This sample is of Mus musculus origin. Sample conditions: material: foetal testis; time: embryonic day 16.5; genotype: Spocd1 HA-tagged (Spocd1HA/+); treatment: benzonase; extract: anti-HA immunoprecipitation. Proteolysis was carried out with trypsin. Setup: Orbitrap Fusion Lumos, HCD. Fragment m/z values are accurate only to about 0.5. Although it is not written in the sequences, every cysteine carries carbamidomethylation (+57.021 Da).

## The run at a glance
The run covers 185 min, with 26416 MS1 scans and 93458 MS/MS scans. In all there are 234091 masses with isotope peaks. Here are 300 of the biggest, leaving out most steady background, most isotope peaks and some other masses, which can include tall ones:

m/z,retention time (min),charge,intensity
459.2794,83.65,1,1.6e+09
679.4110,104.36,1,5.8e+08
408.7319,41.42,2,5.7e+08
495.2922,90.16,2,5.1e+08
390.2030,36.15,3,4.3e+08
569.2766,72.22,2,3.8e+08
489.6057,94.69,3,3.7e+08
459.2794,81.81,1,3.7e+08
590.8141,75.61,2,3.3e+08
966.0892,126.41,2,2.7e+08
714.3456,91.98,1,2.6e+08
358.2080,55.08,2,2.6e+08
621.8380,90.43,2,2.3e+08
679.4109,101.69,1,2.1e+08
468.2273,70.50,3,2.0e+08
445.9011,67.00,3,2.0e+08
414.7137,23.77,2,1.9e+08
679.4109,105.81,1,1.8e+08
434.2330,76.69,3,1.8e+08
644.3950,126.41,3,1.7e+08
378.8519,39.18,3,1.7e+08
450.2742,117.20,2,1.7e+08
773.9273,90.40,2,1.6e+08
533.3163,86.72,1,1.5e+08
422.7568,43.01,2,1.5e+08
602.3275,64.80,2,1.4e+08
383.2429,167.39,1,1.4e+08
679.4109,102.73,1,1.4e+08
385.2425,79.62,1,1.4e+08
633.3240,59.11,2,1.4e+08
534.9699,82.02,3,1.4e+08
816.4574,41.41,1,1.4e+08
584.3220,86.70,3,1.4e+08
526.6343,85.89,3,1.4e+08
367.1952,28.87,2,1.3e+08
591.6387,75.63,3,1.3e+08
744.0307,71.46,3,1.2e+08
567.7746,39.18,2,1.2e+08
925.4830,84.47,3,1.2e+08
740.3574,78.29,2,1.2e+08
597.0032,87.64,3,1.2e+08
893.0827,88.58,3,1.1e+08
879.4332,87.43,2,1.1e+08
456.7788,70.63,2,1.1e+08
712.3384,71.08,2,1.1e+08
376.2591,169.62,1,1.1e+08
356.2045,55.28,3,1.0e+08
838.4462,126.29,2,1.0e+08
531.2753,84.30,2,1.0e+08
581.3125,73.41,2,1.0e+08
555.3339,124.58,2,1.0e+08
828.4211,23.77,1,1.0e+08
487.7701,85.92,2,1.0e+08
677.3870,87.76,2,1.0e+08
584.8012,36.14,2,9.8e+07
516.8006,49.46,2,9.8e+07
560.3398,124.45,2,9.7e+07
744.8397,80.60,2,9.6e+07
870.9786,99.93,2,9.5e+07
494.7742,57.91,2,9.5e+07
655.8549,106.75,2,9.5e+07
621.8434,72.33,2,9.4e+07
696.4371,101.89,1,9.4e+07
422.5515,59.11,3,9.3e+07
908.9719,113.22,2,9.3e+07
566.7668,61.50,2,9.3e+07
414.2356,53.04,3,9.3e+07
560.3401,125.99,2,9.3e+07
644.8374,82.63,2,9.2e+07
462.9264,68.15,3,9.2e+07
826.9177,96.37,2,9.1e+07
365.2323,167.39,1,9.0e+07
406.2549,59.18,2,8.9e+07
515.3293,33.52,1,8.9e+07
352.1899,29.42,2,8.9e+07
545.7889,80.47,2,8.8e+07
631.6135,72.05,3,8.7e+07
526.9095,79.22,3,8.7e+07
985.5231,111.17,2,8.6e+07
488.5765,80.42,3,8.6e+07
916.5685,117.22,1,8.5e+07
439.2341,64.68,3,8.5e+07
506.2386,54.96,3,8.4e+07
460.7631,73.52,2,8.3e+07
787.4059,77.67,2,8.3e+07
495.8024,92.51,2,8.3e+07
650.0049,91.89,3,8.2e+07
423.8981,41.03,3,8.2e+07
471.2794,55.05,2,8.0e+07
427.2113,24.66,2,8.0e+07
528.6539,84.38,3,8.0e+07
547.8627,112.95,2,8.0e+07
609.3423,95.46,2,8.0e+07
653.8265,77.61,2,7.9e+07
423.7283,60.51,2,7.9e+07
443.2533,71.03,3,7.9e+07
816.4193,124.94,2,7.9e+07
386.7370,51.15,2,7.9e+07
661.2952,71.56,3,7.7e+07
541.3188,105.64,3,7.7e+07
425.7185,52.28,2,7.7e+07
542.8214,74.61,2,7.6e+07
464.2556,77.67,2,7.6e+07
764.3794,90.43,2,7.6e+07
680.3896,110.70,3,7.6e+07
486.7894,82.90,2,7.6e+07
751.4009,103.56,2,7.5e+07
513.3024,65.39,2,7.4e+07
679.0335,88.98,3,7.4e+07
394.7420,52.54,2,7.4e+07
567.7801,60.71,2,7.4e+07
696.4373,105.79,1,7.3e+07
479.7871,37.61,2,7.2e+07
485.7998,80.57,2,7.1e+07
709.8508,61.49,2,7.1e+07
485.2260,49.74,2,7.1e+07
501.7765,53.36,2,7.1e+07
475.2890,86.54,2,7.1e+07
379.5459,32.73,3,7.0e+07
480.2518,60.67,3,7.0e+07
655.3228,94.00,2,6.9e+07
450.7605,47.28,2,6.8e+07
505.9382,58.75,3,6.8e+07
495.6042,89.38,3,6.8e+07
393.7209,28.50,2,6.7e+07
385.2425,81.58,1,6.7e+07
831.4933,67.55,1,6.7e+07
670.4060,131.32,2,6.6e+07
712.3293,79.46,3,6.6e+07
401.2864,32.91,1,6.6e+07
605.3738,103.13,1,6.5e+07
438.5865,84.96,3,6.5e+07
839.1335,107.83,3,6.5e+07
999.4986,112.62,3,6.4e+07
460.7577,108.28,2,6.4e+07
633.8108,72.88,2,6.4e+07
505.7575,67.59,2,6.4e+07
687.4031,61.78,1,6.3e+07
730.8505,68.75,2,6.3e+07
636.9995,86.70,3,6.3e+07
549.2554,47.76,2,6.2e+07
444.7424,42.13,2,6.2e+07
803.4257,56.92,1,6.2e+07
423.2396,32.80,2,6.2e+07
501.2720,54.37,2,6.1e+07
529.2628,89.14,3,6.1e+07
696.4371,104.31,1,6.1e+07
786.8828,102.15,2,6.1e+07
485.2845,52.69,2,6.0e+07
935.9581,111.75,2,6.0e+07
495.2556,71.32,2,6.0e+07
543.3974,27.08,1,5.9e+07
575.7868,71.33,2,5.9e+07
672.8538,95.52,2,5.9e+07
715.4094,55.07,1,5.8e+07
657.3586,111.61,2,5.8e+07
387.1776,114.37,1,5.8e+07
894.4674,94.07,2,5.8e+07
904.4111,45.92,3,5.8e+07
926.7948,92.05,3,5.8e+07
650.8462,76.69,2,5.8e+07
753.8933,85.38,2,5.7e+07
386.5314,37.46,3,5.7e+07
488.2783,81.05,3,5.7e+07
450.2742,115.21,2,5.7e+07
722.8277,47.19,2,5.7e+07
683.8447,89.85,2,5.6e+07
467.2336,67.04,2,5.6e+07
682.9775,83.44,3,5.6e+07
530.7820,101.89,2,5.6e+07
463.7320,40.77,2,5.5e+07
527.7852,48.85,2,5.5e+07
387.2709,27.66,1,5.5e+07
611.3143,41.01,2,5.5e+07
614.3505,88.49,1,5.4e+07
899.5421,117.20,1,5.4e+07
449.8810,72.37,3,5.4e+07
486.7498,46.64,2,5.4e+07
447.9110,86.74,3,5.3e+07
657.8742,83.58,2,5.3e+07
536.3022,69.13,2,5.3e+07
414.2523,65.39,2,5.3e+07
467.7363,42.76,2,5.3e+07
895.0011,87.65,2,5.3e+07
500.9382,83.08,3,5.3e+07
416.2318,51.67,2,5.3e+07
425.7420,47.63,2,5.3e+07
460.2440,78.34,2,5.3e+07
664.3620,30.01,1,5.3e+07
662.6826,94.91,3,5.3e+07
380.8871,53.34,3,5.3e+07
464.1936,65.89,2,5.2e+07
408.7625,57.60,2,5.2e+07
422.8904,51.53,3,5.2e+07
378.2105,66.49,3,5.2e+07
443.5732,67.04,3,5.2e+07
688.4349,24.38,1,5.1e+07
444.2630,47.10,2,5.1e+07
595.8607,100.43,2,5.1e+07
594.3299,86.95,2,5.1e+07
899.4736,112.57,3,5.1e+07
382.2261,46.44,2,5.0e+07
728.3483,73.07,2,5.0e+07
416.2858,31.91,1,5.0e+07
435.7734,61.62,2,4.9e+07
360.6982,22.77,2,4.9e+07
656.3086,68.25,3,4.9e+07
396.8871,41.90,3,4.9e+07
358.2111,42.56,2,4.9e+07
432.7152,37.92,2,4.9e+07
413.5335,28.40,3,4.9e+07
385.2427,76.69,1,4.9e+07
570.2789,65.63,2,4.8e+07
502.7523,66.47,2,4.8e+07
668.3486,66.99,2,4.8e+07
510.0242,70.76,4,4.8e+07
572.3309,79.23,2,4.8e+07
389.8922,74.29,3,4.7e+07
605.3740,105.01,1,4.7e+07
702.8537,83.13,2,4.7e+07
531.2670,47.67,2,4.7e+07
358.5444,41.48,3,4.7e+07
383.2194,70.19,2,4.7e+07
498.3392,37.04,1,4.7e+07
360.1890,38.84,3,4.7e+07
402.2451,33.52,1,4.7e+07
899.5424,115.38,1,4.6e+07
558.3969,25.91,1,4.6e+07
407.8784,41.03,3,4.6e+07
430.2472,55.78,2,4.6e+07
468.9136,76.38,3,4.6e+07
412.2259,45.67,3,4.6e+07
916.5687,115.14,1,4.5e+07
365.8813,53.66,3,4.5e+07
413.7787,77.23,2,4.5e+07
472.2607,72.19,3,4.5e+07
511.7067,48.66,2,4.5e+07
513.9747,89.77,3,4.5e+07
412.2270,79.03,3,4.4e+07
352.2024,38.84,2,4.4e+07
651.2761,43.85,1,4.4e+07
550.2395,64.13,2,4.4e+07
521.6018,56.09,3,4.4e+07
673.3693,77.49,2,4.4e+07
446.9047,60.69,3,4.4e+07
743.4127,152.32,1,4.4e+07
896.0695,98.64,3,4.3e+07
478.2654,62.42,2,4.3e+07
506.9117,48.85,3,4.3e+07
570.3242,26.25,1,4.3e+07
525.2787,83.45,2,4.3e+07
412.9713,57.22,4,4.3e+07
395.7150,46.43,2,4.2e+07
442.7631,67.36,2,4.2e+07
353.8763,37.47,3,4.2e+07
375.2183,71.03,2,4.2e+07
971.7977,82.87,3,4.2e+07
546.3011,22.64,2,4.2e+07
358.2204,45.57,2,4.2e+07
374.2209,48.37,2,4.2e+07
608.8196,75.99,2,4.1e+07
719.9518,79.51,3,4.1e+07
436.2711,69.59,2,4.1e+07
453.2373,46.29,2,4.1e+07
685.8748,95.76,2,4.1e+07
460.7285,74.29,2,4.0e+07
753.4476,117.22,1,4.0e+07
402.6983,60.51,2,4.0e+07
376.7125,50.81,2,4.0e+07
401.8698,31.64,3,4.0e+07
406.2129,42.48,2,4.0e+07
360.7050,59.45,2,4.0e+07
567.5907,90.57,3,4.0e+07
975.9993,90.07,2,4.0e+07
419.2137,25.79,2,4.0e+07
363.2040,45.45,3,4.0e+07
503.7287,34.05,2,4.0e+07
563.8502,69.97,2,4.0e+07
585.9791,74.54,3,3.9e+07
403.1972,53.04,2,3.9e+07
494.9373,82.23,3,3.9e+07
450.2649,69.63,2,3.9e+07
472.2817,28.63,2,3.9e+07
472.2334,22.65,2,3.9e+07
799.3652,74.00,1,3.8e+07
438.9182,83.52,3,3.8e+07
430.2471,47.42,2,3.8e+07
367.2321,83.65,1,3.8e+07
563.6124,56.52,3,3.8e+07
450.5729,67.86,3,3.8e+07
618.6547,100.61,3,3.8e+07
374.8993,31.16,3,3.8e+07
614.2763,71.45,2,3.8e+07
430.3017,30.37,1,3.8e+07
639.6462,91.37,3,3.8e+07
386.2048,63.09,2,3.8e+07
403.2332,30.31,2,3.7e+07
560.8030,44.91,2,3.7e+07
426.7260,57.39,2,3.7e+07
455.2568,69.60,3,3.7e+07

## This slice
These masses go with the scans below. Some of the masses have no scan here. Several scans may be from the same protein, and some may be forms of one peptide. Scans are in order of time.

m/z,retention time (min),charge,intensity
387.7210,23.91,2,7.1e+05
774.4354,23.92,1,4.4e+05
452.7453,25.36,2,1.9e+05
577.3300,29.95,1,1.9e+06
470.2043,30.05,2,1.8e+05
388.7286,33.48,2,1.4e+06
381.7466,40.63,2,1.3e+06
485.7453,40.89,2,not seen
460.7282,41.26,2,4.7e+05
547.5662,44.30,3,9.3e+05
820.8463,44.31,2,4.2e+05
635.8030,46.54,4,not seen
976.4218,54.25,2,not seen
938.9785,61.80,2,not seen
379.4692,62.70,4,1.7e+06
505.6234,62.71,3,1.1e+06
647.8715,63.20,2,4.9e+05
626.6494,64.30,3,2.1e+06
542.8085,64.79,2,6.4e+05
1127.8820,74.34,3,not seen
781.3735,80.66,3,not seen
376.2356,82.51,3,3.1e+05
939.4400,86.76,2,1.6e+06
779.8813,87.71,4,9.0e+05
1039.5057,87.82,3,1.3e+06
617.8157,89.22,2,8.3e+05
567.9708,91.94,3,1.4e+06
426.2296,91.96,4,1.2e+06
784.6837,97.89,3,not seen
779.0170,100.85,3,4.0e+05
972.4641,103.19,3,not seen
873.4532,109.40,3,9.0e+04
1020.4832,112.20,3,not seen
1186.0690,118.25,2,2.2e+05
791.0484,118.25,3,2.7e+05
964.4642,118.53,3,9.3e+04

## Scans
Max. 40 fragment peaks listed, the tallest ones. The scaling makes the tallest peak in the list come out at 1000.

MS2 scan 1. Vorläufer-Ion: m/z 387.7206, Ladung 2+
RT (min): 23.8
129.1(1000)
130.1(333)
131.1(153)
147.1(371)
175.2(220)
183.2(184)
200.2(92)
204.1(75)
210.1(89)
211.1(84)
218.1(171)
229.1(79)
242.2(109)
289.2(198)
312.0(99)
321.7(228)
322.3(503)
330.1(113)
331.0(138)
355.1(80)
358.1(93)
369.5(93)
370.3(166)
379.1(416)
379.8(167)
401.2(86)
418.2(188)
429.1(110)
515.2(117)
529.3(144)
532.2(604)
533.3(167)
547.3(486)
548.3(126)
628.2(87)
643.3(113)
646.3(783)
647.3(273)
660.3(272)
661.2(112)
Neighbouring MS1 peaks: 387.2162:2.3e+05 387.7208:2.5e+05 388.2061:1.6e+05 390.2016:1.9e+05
Sequence: KVEEAAK
Probability correct: 0.99
Alternatives: none
Source protein: SWI/SNF complex subunit SMARCC2 (Smarcc2, Q6PDG5)
Labelled peaks: 129.1 y1-H2O+; 646.3 y6+; 547.3 y5+; 379.1 parent-H2O++; 147.1 y1+; 647.3 y6+ M+1; 289.2 y3+; 418.2 y4+; 218.1 y2+; 529.3 y5-H2O+ or a5+; 548.3 y5+ M+1; 200.2 a2+; 210.1 b2-H2O+; 628.2 b6+; 401.2 y4-NH3+

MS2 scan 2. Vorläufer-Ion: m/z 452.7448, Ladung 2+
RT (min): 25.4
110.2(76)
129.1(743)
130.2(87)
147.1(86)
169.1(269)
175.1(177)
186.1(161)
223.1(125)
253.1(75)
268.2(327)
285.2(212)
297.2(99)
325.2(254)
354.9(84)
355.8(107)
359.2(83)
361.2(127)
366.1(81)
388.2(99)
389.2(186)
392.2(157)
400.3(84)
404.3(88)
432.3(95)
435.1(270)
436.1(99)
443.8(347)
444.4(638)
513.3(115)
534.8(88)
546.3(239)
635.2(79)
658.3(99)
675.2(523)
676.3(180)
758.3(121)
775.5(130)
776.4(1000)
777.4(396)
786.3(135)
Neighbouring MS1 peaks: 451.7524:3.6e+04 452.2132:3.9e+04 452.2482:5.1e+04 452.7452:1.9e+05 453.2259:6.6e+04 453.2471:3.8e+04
Sequence: KTENAVSR
Probability correct: 0.99
Alternatives: none
Source protein: Isoleucine--tRNA ligase, cytoplasmic (Iars1, Q8BU30)
Labelled peaks: 776.4 y7+; 675.2 y6+; 777.4 y7+ M+1; 443.8 parent-H2O++; 546.3 y5+; 676.3 y6+ M+1; 175.1 y1+; 361.2 y3+; 658.3 y6-NH3+; 432.3 y4+; 359.2 b3+

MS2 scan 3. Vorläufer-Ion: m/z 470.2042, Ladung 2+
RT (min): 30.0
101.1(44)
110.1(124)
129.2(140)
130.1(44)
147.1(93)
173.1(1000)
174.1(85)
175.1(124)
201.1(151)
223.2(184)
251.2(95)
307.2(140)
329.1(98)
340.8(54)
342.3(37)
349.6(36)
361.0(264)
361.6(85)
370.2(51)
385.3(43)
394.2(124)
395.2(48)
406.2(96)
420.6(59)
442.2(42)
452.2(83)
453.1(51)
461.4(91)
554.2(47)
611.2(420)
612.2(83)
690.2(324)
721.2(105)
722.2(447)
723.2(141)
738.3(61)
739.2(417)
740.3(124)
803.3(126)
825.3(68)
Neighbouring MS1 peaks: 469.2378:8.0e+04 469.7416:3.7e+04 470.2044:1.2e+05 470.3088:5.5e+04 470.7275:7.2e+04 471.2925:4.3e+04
Sequence: SIQGCSCK
Probability correct: 0.99
Alternatives: none
Source protein: Chromosome-associated kinesin KIF4 (Kif4, P33174)
Labelled peaks: 173.1 a2+; 611.2 y5+; 739.2 y6+; 201.1 b2+; 307.2 y2+; 740.3 y6+ M+1; 394.2 y3+; 721.2 y6-H2O+; 329.1 b3+; 147.1 y1+; 461.4 parent-H2O++; 612.2 y5+ M+1; 370.2 y6++; 554.2 y4+

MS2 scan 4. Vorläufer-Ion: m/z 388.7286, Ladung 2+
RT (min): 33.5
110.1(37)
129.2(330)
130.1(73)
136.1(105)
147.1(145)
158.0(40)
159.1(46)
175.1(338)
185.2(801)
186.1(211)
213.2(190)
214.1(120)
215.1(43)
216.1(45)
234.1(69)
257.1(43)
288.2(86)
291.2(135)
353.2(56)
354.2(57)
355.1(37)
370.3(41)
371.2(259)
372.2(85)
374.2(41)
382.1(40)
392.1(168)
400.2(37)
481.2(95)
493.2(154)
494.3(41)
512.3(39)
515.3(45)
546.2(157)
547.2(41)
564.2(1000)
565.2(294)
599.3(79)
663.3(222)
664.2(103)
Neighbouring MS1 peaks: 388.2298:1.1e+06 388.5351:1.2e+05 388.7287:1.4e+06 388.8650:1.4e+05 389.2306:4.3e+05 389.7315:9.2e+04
Sequence: LVATTGSK
Probability correct: 0.99
Alternatives: none
Source protein: Dimethyladenosine transferase 1, mitochondrial (Tfb1m, Q8JZM0)
Labelled peaks: 564.2 y6+; 185.2 a2+; 129.2 y1-H2O+; 565.2 y6+ M+1; 663.3 y7+; 213.2 b2+; 392.1 y4+; 546.2 y6-H2O+; 493.2 y5+; 147.1 y1+; 291.2 y3+; 664.2 y7+ M+1; 234.1 y2+; 515.3 a6+; 216.1 y2-H2O+; 494.3 y5+ M+1; 374.2 y4-H2O+

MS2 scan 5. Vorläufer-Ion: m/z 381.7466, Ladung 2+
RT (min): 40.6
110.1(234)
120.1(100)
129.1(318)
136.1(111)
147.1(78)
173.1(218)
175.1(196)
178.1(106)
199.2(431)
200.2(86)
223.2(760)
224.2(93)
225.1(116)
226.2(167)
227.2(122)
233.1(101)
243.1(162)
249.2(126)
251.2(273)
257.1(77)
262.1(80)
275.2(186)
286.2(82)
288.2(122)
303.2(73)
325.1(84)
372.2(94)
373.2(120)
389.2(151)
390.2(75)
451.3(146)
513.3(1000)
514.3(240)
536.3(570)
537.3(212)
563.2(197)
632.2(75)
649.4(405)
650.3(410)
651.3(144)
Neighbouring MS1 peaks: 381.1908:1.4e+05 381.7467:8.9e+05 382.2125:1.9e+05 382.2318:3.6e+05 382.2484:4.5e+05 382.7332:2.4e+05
Sequence: unassigned

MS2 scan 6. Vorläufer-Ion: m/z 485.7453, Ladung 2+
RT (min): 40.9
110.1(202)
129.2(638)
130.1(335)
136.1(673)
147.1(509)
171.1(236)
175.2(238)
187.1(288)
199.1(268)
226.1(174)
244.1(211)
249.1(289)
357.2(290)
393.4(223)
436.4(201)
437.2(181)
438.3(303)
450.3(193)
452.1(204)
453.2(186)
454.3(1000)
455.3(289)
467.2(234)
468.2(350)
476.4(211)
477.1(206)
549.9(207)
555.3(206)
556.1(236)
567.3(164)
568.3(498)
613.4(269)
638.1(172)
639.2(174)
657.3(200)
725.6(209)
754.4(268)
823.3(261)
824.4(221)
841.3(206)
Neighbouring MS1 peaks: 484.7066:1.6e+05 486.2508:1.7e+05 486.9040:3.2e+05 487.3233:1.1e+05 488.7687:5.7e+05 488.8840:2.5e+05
Sequence: ESGENPPLK
Probability correct: 0.99
Alternatives: none
Source protein: Chromosome-associated kinesin KIF4 (Kif4, P33174)
Labelled peaks: 454.3 y4+; 147.1 y1+; 568.3 y5+; 357.2 y3+; 455.3 y4+ M+1; 199.1 b2-H2O+; 754.4 y7+; 841.3 y8+

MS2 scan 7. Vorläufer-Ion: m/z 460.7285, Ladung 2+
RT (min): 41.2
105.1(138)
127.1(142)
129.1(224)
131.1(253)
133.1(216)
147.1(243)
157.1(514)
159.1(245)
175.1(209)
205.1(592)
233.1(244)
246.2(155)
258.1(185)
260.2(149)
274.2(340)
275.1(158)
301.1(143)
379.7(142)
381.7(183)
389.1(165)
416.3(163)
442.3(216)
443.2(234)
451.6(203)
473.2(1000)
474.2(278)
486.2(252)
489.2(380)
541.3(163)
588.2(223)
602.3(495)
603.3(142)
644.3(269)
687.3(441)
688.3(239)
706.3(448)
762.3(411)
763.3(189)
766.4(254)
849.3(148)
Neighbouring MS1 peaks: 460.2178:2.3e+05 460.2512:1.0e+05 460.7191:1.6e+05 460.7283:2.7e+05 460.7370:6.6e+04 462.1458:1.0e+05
Sequence: ASCIDVQK
Probability correct: 0.99
Alternatives: none
Source protein: Chromosome-associated kinesin KIF4 (Kif4, P33174)
Labelled peaks: 602.3 y5+; 762.3 y6+; 489.2 y4+; 131.1 a2+; 159.1 b2+; 147.1 y1+; 129.1 y1-H2O+; 451.6 parent-H2O++; 763.3 y6+ M+1; 258.1 y2-NH3+; 381.7 y6++; 275.1 y2+; 849.3 y7+; 301.1 b3-H2O+; 603.3 y5+ M+1

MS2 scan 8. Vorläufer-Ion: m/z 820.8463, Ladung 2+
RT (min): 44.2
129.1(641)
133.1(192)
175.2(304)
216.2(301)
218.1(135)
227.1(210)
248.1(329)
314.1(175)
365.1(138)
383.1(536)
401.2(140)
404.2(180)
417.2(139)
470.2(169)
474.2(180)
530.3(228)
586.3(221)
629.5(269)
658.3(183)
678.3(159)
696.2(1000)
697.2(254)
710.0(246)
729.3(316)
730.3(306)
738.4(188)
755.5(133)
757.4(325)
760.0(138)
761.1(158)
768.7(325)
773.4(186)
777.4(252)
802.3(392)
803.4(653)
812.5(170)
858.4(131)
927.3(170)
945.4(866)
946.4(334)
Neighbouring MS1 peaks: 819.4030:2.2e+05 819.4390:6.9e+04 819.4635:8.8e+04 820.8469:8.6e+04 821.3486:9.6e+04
Sequence: SKGQEKDGDPESCGF
Probability correct: 0.99
Alternatives: none
Source protein: Dimethyladenosine transferase 1, mitochondrial (Tfb1m, Q8JZM0)
Labelled peaks: 696.2 y6+; 945.4 b9+; 383.1 y3+; 946.4 b9+ M+1; 216.2 b2+; 697.2 y6+ M+1; 777.4 y14++; 710.0 b13++; 530.3 b5+; 586.3 b11++; 738.4 b14++; 773.4 b7+; 658.3 b6+; 927.3 b9-H2O+; 470.2 y4+; 678.3 y6-H2O+; 401.2 b4+; 365.1 y3-H2O+

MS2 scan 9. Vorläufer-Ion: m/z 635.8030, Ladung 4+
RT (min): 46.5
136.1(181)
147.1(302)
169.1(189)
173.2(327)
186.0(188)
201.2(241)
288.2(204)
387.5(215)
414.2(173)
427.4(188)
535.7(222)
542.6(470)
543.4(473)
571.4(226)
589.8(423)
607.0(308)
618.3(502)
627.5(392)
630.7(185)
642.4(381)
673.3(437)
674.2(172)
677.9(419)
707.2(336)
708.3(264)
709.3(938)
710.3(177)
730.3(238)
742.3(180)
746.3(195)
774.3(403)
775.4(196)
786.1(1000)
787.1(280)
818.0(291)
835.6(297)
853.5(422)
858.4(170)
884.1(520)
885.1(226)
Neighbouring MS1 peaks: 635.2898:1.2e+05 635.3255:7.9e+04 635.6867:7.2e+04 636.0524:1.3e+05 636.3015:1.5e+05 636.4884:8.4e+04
Sequence: MRPSSNTPVSEAAAASDSKGTSSSSK
Probability correct: 0.90
Alternatives: none
Source protein: Zinc finger protein 609 (Znf609, Q8BZ47)
Labelled peaks: 786.1 y17++; 884.1 y19++; 673.3 b6+; 589.8 y19+++; 853.5 b8-H2O+; 677.9 y15++; 774.3 b7+; 642.4 y14++; 607.0 y13++; 147.1 y1+; 835.6 y18++; 571.4 y12++; 535.7 y11++; 387.5 b7++; 288.2 b2+; 775.4 b7+ M+1; 742.3 y16++; 674.2 b6+ M+1

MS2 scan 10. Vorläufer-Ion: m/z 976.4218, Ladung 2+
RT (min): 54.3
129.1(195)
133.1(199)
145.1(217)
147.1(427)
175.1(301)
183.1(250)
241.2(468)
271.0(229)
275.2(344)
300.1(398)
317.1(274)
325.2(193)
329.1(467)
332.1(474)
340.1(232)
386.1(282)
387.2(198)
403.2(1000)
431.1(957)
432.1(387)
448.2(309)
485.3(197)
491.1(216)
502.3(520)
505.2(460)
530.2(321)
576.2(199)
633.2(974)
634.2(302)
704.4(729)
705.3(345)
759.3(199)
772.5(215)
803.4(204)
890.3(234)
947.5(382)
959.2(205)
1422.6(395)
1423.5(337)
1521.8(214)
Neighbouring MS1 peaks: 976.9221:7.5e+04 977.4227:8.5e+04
Sequence: GGCGVVGGGGSCGSVAGAGGTDR
Probability correct: 0.99
Alternatives: none
Source protein: Zinc finger protein 609 (Znf609, Q8BZ47)
Labelled peaks: 403.2 a5+; 633.2 y7+; 431.1 b5+; 704.4 y8+; 502.3 a6+; 332.1 b4+; 505.2 y5+; 1422.6 y17+; 432.1 b5+ M+1; 947.5 y11+; 705.3 y8+ M+1; 275.2 b3+; 1423.5 y17+ M+1; 530.2 b6+; 448.2 y4+; 634.2 y7+ M+1; 175.1 y1+; 890.3 y10+; 1521.8 y18+; 803.4 y9+; 576.2 y6+

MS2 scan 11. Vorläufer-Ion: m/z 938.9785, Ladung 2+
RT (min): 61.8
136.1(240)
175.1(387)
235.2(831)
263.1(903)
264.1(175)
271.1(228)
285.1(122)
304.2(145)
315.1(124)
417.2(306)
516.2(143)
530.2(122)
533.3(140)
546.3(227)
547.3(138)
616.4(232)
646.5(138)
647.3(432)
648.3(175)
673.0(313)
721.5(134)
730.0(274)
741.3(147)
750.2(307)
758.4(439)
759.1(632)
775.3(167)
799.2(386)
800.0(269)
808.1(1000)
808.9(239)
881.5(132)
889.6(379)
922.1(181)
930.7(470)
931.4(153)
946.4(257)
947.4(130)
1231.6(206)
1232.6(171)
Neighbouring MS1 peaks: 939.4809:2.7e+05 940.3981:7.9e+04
Sequence: VYVGNLGNNGNKTELER
Probability correct: 0.99
Alternatives: none
Source protein: Serine/arginine-rich splicing factor 3 (Srsf3, P84104)
Labelled peaks: 808.1 y15++; 263.1 b2+; 235.2 a2+; 758.4 y14++ or y6-NH3+; 647.3 y5+; 175.1 y1+; 889.6 y7+ or y16++; 673.0 y12++; 417.2 y3+; 730.0 y13++; 946.4 y8+; 136.1 imm. Y; 616.4 y11++; 546.3 y4+; 1231.6 y11+; 648.3 y5+ M+1; 1232.6 y11+ M+1; 775.3 y6+; 931.4 b9+; 304.2 y2+; 516.2 b5-NH3+; 533.3 b5+; 646.5 b6+; 947.4 y8+ M+1

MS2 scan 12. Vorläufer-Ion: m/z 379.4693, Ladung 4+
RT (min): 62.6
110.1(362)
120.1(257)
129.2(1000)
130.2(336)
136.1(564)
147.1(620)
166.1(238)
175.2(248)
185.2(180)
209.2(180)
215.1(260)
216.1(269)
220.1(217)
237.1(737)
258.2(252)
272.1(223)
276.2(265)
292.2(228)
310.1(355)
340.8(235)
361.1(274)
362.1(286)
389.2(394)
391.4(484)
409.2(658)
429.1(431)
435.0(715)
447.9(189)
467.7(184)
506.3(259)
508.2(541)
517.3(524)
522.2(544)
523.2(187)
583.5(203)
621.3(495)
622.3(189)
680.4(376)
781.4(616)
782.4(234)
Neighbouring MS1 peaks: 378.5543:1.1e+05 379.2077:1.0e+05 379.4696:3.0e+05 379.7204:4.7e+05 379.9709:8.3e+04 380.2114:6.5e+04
Sequence: IVHGDVLTYKIEK
Probability correct: 0.99
Alternatives: none
Source protein: Dimethyladenosine transferase 1, mitochondrial (Tfb1m, Q8JZM0)
Labelled peaks: 129.2 y1-H2O+; 435.0 y11+++; 147.1 y1+; 781.4 y6+; 136.1 imm. Y; 522.2 b5+; 517.3 y4+; 621.3 b6+; 391.4 y6++; 389.2 y3+; 680.4 y5+; 110.1 imm. H; 276.2 y2+; 258.2 y2-H2O+; 340.8 y5++; 782.4 y6+ M+1; 583.5 y10++; 622.3 b6+ M+1; 447.9 y7++; 523.2 b5+ M+1; 185.2 a2+

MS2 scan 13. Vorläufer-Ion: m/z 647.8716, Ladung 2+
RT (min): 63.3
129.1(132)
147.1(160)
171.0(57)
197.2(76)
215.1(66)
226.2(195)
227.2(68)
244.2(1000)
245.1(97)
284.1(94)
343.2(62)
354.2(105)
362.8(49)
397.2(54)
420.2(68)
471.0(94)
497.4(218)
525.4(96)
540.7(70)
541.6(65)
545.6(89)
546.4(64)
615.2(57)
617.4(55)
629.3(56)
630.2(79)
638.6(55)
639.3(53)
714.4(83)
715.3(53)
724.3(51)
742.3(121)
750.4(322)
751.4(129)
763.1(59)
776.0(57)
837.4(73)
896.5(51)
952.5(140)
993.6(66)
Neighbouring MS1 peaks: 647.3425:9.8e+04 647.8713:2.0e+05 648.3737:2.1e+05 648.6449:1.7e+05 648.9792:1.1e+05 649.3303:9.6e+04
Sequence: (ac)-ATSPQKSPLVPK
Probability correct: 0.99
Alternatives: none
Source protein: Alpha-parvin (Parva, Q9EPC1)
Labelled peaks: 244.2 y2+; 497.4 y9++; 226.2 y2-H2O+; 147.1 y1+; 952.5 b9+; 129.1 y1-H2O+; 742.3 b7+; 284.1 b3-H2O+; 714.4 a7+; 197.2 b2-H2O+; 420.2 b8++; 993.6 y9+; 215.1 b2+; 343.2 y3+; 896.5 y8+; 724.3 b7-H2O+

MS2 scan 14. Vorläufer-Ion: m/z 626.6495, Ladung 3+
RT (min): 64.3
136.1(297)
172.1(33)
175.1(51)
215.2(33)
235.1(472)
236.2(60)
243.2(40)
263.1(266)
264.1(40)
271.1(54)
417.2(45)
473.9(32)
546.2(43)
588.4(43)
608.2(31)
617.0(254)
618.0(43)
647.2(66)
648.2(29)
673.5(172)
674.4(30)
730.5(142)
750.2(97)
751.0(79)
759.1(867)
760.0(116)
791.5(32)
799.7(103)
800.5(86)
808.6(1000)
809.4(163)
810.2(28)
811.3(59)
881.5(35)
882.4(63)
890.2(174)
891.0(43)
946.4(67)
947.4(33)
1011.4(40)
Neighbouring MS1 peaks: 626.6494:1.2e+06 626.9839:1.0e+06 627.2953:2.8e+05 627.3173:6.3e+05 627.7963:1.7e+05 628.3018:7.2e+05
Against scan 11, the neutral mass is about 0.98 Da heavier. Shared peaks include scan 11's b2+, y1+, y3+, y4+, y5+, y8+, y12++ and y15++.
Sequence: VYVGNLGNN(deam)GNKTELER
Probability correct: 0.75
Alternatives: VYVGNLGN(deam)NGNKTELER (confidence 0.10)
Source protein: Serine/arginine-rich splicing factor 3 (Srsf3, P84104)
Labelled peaks under the best match: 808.6 y15++; 759.1 y14++; 235.1 a2+; 136.1 imm. Y; 263.1 b2+; 617.0 y11++; 890.2 y16++; 673.5 y12++; 730.5 y13++; 799.7 y15-H2O++ or y15-NH3++; 750.2 y14-H2O++ or y14-NH3++; 946.4 y8+; 647.2 y5+; 175.1 y1+; 417.2 y3+; 546.2 y4+; 588.4 y10++; 947.4 y8+ M+1; 473.9 y8++; 648.2 y5+ M+1

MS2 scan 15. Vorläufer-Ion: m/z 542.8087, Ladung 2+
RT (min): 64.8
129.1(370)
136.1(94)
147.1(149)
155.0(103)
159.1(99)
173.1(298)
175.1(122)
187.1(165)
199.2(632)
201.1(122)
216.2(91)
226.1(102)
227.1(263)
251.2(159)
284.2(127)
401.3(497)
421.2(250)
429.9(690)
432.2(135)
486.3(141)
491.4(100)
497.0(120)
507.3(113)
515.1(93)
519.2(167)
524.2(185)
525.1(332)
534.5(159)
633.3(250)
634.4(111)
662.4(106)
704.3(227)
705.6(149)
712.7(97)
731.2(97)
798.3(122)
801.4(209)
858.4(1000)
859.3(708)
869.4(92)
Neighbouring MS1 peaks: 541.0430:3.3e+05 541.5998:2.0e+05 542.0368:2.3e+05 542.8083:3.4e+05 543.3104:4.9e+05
Sequence: LLGPANSGLSR
Probability correct: 0.99
Alternatives: none
Source protein: Nucleoside diphosphate kinase homolog 7 (Nme7, Q9QXL8)
Labelled peaks: 858.4 y9+; 859.3 y9+ M+1; 429.9 y9++; 199.2 a2+; 401.3 y8++; 227.1 b2+; 633.3 y6+; 704.3 y7+; 801.4 y8+; 519.2 y5+; 486.3 y10++; 432.2 y4+; 284.2 b3+; 175.1 y1+; 634.4 y6+ M+1

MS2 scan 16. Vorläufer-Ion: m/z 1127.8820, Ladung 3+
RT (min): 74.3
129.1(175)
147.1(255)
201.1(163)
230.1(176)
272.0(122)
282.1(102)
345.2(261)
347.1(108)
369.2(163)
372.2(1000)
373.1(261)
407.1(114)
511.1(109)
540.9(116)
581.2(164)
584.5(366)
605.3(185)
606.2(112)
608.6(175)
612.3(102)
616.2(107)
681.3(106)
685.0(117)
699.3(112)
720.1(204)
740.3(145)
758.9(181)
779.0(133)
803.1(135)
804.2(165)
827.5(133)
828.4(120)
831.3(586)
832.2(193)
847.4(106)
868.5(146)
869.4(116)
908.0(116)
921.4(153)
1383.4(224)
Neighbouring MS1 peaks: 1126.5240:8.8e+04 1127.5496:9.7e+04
Sequence: TQDPSSPCTTPSPTTQSPAPSAIKDSPSAIPAGK at M+2
Probability correct: 0.85
Alternatives: none
Source protein: Chromatin assembly factor 1 subunit B (Chaf1b, Q9D0N7)
Labelled peaks: 372.2 y4+; 345.2 b3+; 373.1 y4+ M+1; 147.1 y1+; 720.1 y15++; 230.1 b2+; 129.1 y1-H2O+; 804.2 y17++; 740.3 y8+; 803.1 y25+++; 827.5 y9+; 511.1 b5-H2O+; 616.2 b6+; 847.4 y18++

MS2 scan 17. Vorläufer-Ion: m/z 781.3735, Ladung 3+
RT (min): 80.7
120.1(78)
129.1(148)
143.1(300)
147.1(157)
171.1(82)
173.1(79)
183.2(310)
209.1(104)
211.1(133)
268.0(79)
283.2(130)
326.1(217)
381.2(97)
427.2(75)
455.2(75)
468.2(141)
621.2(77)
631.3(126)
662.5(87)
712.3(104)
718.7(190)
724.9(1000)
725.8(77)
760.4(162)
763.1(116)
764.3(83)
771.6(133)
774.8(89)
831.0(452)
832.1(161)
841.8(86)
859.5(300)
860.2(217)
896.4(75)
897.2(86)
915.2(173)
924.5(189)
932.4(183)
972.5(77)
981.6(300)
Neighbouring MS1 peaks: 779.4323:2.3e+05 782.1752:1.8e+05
Sequence: GLPLDEGPGKSTEETAEYSSFK
Probability correct: 0.99
Alternatives: none
Source protein: Androgen receptor (Ar, P19091)
Labelled peaks: 724.9 y20+++; 831.0 y15++; 859.5 y16++; 143.1 a2+; 981.6 b19++ or y18++; 932.4 y8+; 760.4 y6+; 147.1 y1+; 129.1 y1-H2O+; 468.2 y4+; 631.3 y5+; 381.2 y3+; 171.1 b2+; 268.0 b3+; 120.1 imm. F

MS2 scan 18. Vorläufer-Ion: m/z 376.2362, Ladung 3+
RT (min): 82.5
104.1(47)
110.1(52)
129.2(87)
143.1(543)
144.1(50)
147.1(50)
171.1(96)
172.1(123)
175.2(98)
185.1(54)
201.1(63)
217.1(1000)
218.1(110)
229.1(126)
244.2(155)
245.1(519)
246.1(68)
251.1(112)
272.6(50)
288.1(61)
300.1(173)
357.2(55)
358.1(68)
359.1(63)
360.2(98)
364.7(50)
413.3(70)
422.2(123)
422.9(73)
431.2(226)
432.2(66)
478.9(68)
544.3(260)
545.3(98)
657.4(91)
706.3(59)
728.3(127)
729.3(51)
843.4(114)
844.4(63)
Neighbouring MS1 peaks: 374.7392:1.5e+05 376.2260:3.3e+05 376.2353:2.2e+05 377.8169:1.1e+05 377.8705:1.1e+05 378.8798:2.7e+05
Sequence: AVLDALLAGKR
Probability correct: 0.99
Alternatives: none
Source protein: Microtubule-associated protein 1S (Map1s, Q8C052)
Labelled peaks: 143.1 a2+; 544.3 y5+; 431.2 y4+; 728.3 y7+; 422.2 y8++; 843.4 y8+; 360.2 y3+; 175.2 y1+; 545.3 y5+ M+1; 171.1 b2+; 657.4 y6+; 478.9 y9++; 432.2 y4+ M+1; 844.4 y8+ M+1; 729.3 y7+ M+1; 364.7 y7++; 272.6 y5++

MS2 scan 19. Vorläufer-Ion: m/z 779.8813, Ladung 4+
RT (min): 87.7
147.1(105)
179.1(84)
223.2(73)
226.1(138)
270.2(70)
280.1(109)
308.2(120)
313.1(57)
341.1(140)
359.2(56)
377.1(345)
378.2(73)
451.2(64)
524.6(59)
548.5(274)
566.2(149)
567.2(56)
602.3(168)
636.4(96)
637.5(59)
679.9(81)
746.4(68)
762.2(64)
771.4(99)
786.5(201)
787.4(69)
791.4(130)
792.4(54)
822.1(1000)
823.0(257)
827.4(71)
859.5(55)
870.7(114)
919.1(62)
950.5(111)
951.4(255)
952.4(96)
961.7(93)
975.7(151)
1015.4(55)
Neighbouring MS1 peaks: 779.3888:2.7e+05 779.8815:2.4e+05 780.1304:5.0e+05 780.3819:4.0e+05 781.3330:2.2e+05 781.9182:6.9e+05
Sequence: TPAQLAGHMQTHLGGAAPPIPGDAPQPQPTC
Probability correct: 0.90
Alternatives: none
Source protein: Myc-associated zinc finger protein (Maz, A0A0U1RNL9)
Labelled peaks: 822.1 b17++; 377.1 y3+; 548.5 b17+++; 786.5 b16++; 602.3 y5+; 975.7 b20++; 870.7 b18++; 280.1 y2+; 179.1 y1+; 378.2 y3+ M+1; 827.4 y7+; 270.2 b3+; 919.1 b19++; 359.2 y3-H2O+

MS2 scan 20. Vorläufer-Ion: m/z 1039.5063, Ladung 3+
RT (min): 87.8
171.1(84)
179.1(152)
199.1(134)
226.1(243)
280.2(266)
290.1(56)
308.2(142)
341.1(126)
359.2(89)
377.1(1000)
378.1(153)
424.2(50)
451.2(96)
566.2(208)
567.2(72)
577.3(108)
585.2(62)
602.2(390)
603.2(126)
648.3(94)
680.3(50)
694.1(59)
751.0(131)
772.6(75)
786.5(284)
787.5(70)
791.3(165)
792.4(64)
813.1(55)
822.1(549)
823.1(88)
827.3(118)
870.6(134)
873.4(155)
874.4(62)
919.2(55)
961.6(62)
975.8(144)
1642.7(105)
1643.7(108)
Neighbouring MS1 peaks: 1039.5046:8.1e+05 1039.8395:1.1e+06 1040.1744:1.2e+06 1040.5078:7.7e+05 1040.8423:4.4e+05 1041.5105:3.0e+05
Same neutral mass as scan 19, at another charge and at about the same time. The peaks in common include that scan's b18++, b19++, b20++, y1+, y2+, y3+, y5+ and y7+.
Sequence: TPAQLAGHMQTHLGGAAPPIPGDAPQPQPTC
Probability correct: 0.90
Alternatives: none
Source protein: Myc-associated zinc finger protein (Maz, A0A0U1RNL9)
Labelled peaks: 377.1 y3+; 822.1 b17++; 602.2 y5+; 786.5 b16++; 280.2 y2+; 378.1 y3+ M+1; 179.1 y1+; 975.8 b20++; 199.1 b2+; 870.6 b18++; 751.0 b15++; 603.2 y5+ M+1; 827.3 y7+; 1643.7 b17+ M+1; 1642.7 b17+; 359.2 y3-H2O+; 171.1 a2+; 585.2 y5-NH3+; 694.1 b13++; 919.2 b19++; 813.1 b17-H2O++

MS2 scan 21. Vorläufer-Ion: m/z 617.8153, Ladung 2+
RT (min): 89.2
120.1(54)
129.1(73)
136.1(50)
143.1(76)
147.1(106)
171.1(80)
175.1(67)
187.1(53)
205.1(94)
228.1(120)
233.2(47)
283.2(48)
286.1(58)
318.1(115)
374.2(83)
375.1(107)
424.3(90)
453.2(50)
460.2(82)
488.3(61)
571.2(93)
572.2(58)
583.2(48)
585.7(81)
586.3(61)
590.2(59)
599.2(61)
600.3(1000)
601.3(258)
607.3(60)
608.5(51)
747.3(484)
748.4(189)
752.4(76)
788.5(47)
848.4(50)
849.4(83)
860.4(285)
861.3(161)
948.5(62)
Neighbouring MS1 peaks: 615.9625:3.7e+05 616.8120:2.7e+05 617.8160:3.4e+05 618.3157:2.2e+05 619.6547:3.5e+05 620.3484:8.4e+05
Sequence: GLGM(ox)LFPEAQR
Probability correct: 0.99
Alternatives: none
Source protein: Dimethyladenosine transferase 1, mitochondrial (Tfb1m, Q8JZM0)
Labelled peaks: 600.3 y5+; 747.3 y6+; 860.4 y7+; 601.3 y5+ M+1; 748.4 y6+ M+1; 228.1 b3+; 375.1 b4+; 374.2 y3+; 460.2 a5+; 171.1 b2+; 143.1 a2+; 175.1 y1+; 488.3 b5+; 607.3 a6+; 286.1 y2-NH3+; 120.1 imm. F; 583.2 y5-NH3+

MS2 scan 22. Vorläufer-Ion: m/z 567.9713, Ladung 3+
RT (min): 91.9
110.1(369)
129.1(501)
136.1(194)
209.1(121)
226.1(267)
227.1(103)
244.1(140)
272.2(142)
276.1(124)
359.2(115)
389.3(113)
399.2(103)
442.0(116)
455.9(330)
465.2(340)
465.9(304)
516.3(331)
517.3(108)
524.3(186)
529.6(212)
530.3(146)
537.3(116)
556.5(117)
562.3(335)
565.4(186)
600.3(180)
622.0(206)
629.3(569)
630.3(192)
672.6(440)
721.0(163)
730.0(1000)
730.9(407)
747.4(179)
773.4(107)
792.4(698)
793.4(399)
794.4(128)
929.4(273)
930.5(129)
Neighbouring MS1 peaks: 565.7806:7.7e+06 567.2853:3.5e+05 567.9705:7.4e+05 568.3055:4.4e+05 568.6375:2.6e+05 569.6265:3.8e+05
Sequence: DKDTLSIHYLMLPR
Probability correct: 0.99
Alternatives: none
Source protein: Isoleucine--tRNA ligase, cytoplasmic (Iars1, Q8BU30)
Labelled peaks: 730.0 y12++; 792.4 y6+; 629.3 y5+; 672.6 y11++; 793.4 y6+ M+1; 110.1 imm. H; 465.2 y7++; 562.3 parent-H2O+++; 516.3 y4+; 455.9 b8++; 929.4 y7+; 226.1 b2-H2O+; 622.0 y10++; 136.1 imm. Y; 630.3 y5+ M+1; 565.4 y9++; 721.0 y12-H2O++; 272.2 y2+; 244.1 b2+; 930.5 y7+ M+1; 537.3 b9++; 359.2 b3+; 517.3 y4+ M+1; 773.4 b7+

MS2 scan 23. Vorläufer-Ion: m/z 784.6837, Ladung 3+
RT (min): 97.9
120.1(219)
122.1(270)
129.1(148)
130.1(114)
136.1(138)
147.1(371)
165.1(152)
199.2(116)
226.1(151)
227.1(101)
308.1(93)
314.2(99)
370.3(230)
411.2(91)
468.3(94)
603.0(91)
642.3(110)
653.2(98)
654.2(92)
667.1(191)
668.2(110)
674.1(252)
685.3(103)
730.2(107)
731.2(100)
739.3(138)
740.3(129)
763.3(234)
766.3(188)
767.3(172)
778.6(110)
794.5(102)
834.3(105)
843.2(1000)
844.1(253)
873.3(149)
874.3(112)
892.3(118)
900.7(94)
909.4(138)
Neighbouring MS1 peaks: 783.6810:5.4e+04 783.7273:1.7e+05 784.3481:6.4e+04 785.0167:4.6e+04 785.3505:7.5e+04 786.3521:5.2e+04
Sequence: M(ox)CDEDPQLFTYNFREELK at M+1
Probability correct: 0.99
Alternatives: none
Source protein: Dimethyladenosine transferase 1, mitochondrial (Tfb1m, Q8JZM0)
Labelled peaks: 843.2 y13++; 147.1 y1+; 674.1 y10++ or y5+; 120.1 imm. F; 667.1 b5+; 129.1 y1-H2O+; 136.1 imm. Y; 892.3 b7+; 778.6 parent-H2O+++; 730.2 y11++; 794.5 y12++; 900.7 y14++; 468.3 y7++; 308.1 b2+; 411.2 y6++

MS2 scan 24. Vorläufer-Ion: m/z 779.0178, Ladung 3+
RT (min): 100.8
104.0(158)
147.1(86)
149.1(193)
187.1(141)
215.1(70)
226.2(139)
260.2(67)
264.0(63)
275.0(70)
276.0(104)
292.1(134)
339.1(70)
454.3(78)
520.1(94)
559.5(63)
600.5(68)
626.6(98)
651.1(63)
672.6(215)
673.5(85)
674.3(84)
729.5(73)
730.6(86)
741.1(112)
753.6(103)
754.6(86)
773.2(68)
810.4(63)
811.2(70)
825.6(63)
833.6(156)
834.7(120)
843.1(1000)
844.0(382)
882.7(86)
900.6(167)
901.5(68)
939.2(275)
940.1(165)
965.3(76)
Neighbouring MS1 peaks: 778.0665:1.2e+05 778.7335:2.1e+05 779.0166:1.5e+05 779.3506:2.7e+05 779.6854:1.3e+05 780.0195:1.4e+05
Sequence: MCDEDPQLFTYNFREELK
Probability correct: 0.99
Alternatives: none
Source protein: Dimethyladenosine transferase 1, mitochondrial (Tfb1m, Q8JZM0)
Labelled peaks: 843.1 y13++; 900.6 y14++ or b14-H2O++; 104.0 imm. M; 292.1 b2+; 730.6 y11++; 147.1 y1+; 674.3 y5+ or y10++; 773.2 parent-H2O+++; 600.5 y9++; 260.2 y2+; 651.1 b5+; 264.0 a2+

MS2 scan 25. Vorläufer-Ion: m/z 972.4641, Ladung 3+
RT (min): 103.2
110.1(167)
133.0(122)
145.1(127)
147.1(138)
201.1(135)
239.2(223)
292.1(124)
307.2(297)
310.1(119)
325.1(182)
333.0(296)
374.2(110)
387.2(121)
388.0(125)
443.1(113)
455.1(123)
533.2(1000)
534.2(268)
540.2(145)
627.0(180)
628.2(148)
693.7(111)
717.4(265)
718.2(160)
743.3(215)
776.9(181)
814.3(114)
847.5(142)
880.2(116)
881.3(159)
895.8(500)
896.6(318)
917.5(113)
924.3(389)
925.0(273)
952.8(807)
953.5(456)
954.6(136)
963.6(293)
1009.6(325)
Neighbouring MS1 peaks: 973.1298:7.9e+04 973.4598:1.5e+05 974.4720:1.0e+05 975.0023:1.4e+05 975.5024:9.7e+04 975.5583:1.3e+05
Sequence: GDCMYASLLGGPPAVRPTPCAPLPECK at M+1
Probability correct: 0.90
Alternatives: none
Source protein: Androgen receptor (Ar, P19091)
Labelled peaks: 533.2 y4+; 952.8 y18++; 895.8 y16++; 953.5 y26+++; 924.3 y17++; 307.2 y2+; 333.0 b3+; 534.2 y4+ M+1; 743.3 y6+; 627.0 b5+; 147.1 y1+; 880.2 b8-H2O+; 814.3 y7+

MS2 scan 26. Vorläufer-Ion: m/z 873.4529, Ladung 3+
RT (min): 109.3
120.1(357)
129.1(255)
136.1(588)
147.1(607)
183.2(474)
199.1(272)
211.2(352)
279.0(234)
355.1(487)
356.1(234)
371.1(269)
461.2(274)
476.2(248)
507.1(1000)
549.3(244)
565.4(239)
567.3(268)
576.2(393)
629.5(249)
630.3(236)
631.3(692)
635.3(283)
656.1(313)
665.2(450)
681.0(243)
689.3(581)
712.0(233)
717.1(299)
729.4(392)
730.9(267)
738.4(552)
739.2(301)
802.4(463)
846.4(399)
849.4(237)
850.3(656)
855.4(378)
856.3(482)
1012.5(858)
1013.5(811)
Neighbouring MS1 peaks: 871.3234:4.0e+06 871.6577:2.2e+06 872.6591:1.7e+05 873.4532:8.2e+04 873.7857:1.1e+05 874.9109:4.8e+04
Sequence: GAQLHQSQYYDTTLPLLLDSVQK
Probability correct: 0.99
Alternatives: none
Source protein: Tyrosine-protein kinase Fer (Fer, P70451)
Labelled peaks: 1012.5 y9+; 850.3 b8+; 147.1 y1+; 136.1 imm. Y; 689.3 y6+; 738.4 b13-H2O++; 802.4 y7+; 576.2 y5+; 635.3 b6+; 461.2 y4+; 129.1 b2+ or y1-H2O+

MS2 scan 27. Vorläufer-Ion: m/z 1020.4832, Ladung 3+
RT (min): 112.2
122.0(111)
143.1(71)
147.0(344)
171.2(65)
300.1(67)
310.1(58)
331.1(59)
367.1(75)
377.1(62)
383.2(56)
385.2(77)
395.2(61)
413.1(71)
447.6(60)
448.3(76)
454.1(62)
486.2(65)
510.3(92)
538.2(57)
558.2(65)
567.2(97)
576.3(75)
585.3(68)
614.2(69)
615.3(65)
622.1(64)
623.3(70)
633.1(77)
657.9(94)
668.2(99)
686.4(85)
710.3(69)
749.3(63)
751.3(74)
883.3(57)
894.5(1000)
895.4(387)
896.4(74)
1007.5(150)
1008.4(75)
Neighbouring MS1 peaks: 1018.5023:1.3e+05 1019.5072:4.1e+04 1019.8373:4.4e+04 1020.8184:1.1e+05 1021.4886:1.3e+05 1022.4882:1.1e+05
Sequence: GLEGESLGCSGSSEAGSSGTLEIPSSLSLYK
Probability correct: 0.90
Alternatives: none
Source protein: Androgen receptor (Ar, P19091)
Labelled peaks: 894.5 y8+; 895.4 y8+ M+1; 147.0 y1+; 1007.5 y9+; 668.2 b7-H2O+; 510.3 y4+; 686.4 b7+; 1008.4 y9+ M+1; 143.1 a2+; 623.3 y5+; 710.3 y6+; 300.1 b3+; 486.2 b5+; 171.2 b2+; 310.1 y2+

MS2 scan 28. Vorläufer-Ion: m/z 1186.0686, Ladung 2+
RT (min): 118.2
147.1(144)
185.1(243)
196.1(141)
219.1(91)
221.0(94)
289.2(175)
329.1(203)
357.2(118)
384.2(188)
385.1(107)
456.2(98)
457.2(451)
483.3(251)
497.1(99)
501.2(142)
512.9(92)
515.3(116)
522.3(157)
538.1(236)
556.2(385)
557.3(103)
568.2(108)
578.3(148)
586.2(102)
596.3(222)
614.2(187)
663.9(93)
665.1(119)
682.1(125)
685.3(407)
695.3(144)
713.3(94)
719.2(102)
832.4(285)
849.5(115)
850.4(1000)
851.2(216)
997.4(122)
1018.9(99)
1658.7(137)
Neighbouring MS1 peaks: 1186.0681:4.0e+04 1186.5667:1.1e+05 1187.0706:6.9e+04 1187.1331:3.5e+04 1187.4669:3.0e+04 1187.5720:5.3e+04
Sequence: VLGSGSLVSMQDEAFPACKVEF
Probability correct: 0.90
Alternatives: none
Source protein: Microtubule-associated protein 1S (Map1s, Q8C052)
Labelled peaks: 850.4 y7+; 685.3 a8+; 832.4 y7-H2O+; 483.3 b6-H2O+; 185.1 a2+; 596.3 b7-H2O+; 851.2 y7+ M+1; 329.1 a4+; 614.2 b7+; 522.3 y4+; 695.3 b8-H2O+; 501.2 b6+; 196.1 b2-NH3+; 1658.7 y14+; 682.1 y5+; 997.4 y8+; 357.2 b4+; 586.2 a7+; 713.3 b8+

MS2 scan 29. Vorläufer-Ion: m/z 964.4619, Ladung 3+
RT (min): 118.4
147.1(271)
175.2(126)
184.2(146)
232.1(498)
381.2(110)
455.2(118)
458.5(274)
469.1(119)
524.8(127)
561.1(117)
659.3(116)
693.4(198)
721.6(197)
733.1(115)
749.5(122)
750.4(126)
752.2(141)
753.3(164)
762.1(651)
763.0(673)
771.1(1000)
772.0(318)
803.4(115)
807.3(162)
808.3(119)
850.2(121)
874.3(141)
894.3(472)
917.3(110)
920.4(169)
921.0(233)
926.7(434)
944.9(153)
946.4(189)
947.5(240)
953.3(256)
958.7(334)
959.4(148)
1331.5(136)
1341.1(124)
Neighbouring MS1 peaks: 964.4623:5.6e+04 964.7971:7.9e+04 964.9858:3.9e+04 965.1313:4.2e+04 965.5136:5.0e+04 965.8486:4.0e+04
Sequence: no reliable match

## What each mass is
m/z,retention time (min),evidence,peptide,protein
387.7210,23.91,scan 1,KVEEAAK,Smarcc2
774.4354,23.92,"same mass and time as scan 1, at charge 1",KVEEAAK,Smarcc2
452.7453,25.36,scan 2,KTENAVSR,Iars1
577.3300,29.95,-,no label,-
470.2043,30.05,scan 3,SIQGCSCK,Kif4
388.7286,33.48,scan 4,LVATTGSK,Tfb1m
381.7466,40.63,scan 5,no label,-
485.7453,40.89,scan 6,ESGENPPLK,Kif4
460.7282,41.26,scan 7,ASCIDVQK,Kif4
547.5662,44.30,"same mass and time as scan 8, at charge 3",SKGQEKDGDPESCGF,Tfb1m
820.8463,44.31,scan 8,SKGQEKDGDPESCGF,Tfb1m
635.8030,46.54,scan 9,MRPSSNTPVSEAAAASDSKGTSSSSK,Znf609
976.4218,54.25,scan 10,GGCGVVGGGGSCGSVAGAGGTDR,Znf609
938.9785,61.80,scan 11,VYVGNLGNNGNKTELER,Srsf3
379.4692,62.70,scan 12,IVHGDVLTYKIEK,Tfb1m
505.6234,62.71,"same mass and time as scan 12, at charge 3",IVHGDVLTYKIEK,Tfb1m
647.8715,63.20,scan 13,(ac)-ATSPQKSPLVPK,Parva
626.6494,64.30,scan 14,VYVGNLGNN(deam)GNKTELER (site uncertain),Srsf3
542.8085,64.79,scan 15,LLGPANSGLSR,Nme7
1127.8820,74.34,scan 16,TQDPSSPCTTPSPTTQSPAPSAIKDSPSAIPAGK at M+2,Chaf1b
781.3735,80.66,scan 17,GLPLDEGPGKSTEETAEYSSFK,Ar
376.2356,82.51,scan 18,AVLDALLAGKR,Map1s
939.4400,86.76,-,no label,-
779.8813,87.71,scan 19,TPAQLAGHMQTHLGGAAPPIPGDAPQPQPTC,Maz
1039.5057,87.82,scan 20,TPAQLAGHMQTHLGGAAPPIPGDAPQPQPTC,Maz
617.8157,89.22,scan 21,GLGM(ox)LFPEAQR,Tfb1m
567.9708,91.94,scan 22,DKDTLSIHYLMLPR,Iars1
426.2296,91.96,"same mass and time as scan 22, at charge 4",DKDTLSIHYLMLPR,Iars1
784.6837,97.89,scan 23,M(ox)CDEDPQLFTYNFREELK at M+1,Tfb1m
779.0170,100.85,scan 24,MCDEDPQLFTYNFREELK,Tfb1m
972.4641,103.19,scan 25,GDCMYASLLGGPPAVRPTPCAPLPECK at M+1,Ar
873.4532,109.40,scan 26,GAQLHQSQYYDTTLPLLLDSVQK,Fer
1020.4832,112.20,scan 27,GLEGESLGCSGSSEAGSSGTLEIPSSLSLYK,Ar
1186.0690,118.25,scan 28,VLGSGSLVSMQDEAFPACKVEF,Map1s
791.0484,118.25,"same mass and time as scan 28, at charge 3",VLGSGSLVSMQDEAFPACKVEF,Map1s
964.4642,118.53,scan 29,no label,-

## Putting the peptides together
- Scans 2 and 22: 2 peptides of Isoleucine--tRNA ligase, cytoplasmic (Iars1, Q8BU30). These scans cover residues 795-808 and 817-824 of its 1262 residues.
- Scans 3, 6 and 7: 3 peptides of Chromosome-associated kinesin KIF4 (Kif4, P33174). These scans cover residues 787-795, 894-901 and 1082-1089 of its 1231 residues.
- Scans 4, 8, 12, 21, 23 and 24: 5 peptides of Dimethyladenosine transferase 1, mitochondrial (Tfb1m, Q8JZM0). These scans cover residues 107-119, 184-191, 263-273, 310-327 and 331-345 of its 345 residues.
- Scans 9 and 10: 2 peptides of Zinc finger protein 609 (Znf609, Q8BZ47). These scans cover residues 375-400 and 1329-1351 of its 1413 residues.
- Scans 17, 25 and 27: 3 peptides of Androgen receptor (Ar, P19091). These scans cover residues 258-306 and 312-342 of its 899 residues.
- Scans 18 and 28: 2 peptides of Microtubule-associated protein 1S (Map1s, Q8C052). These scans cover residues 905-915 and 952-973 of its 973 residues.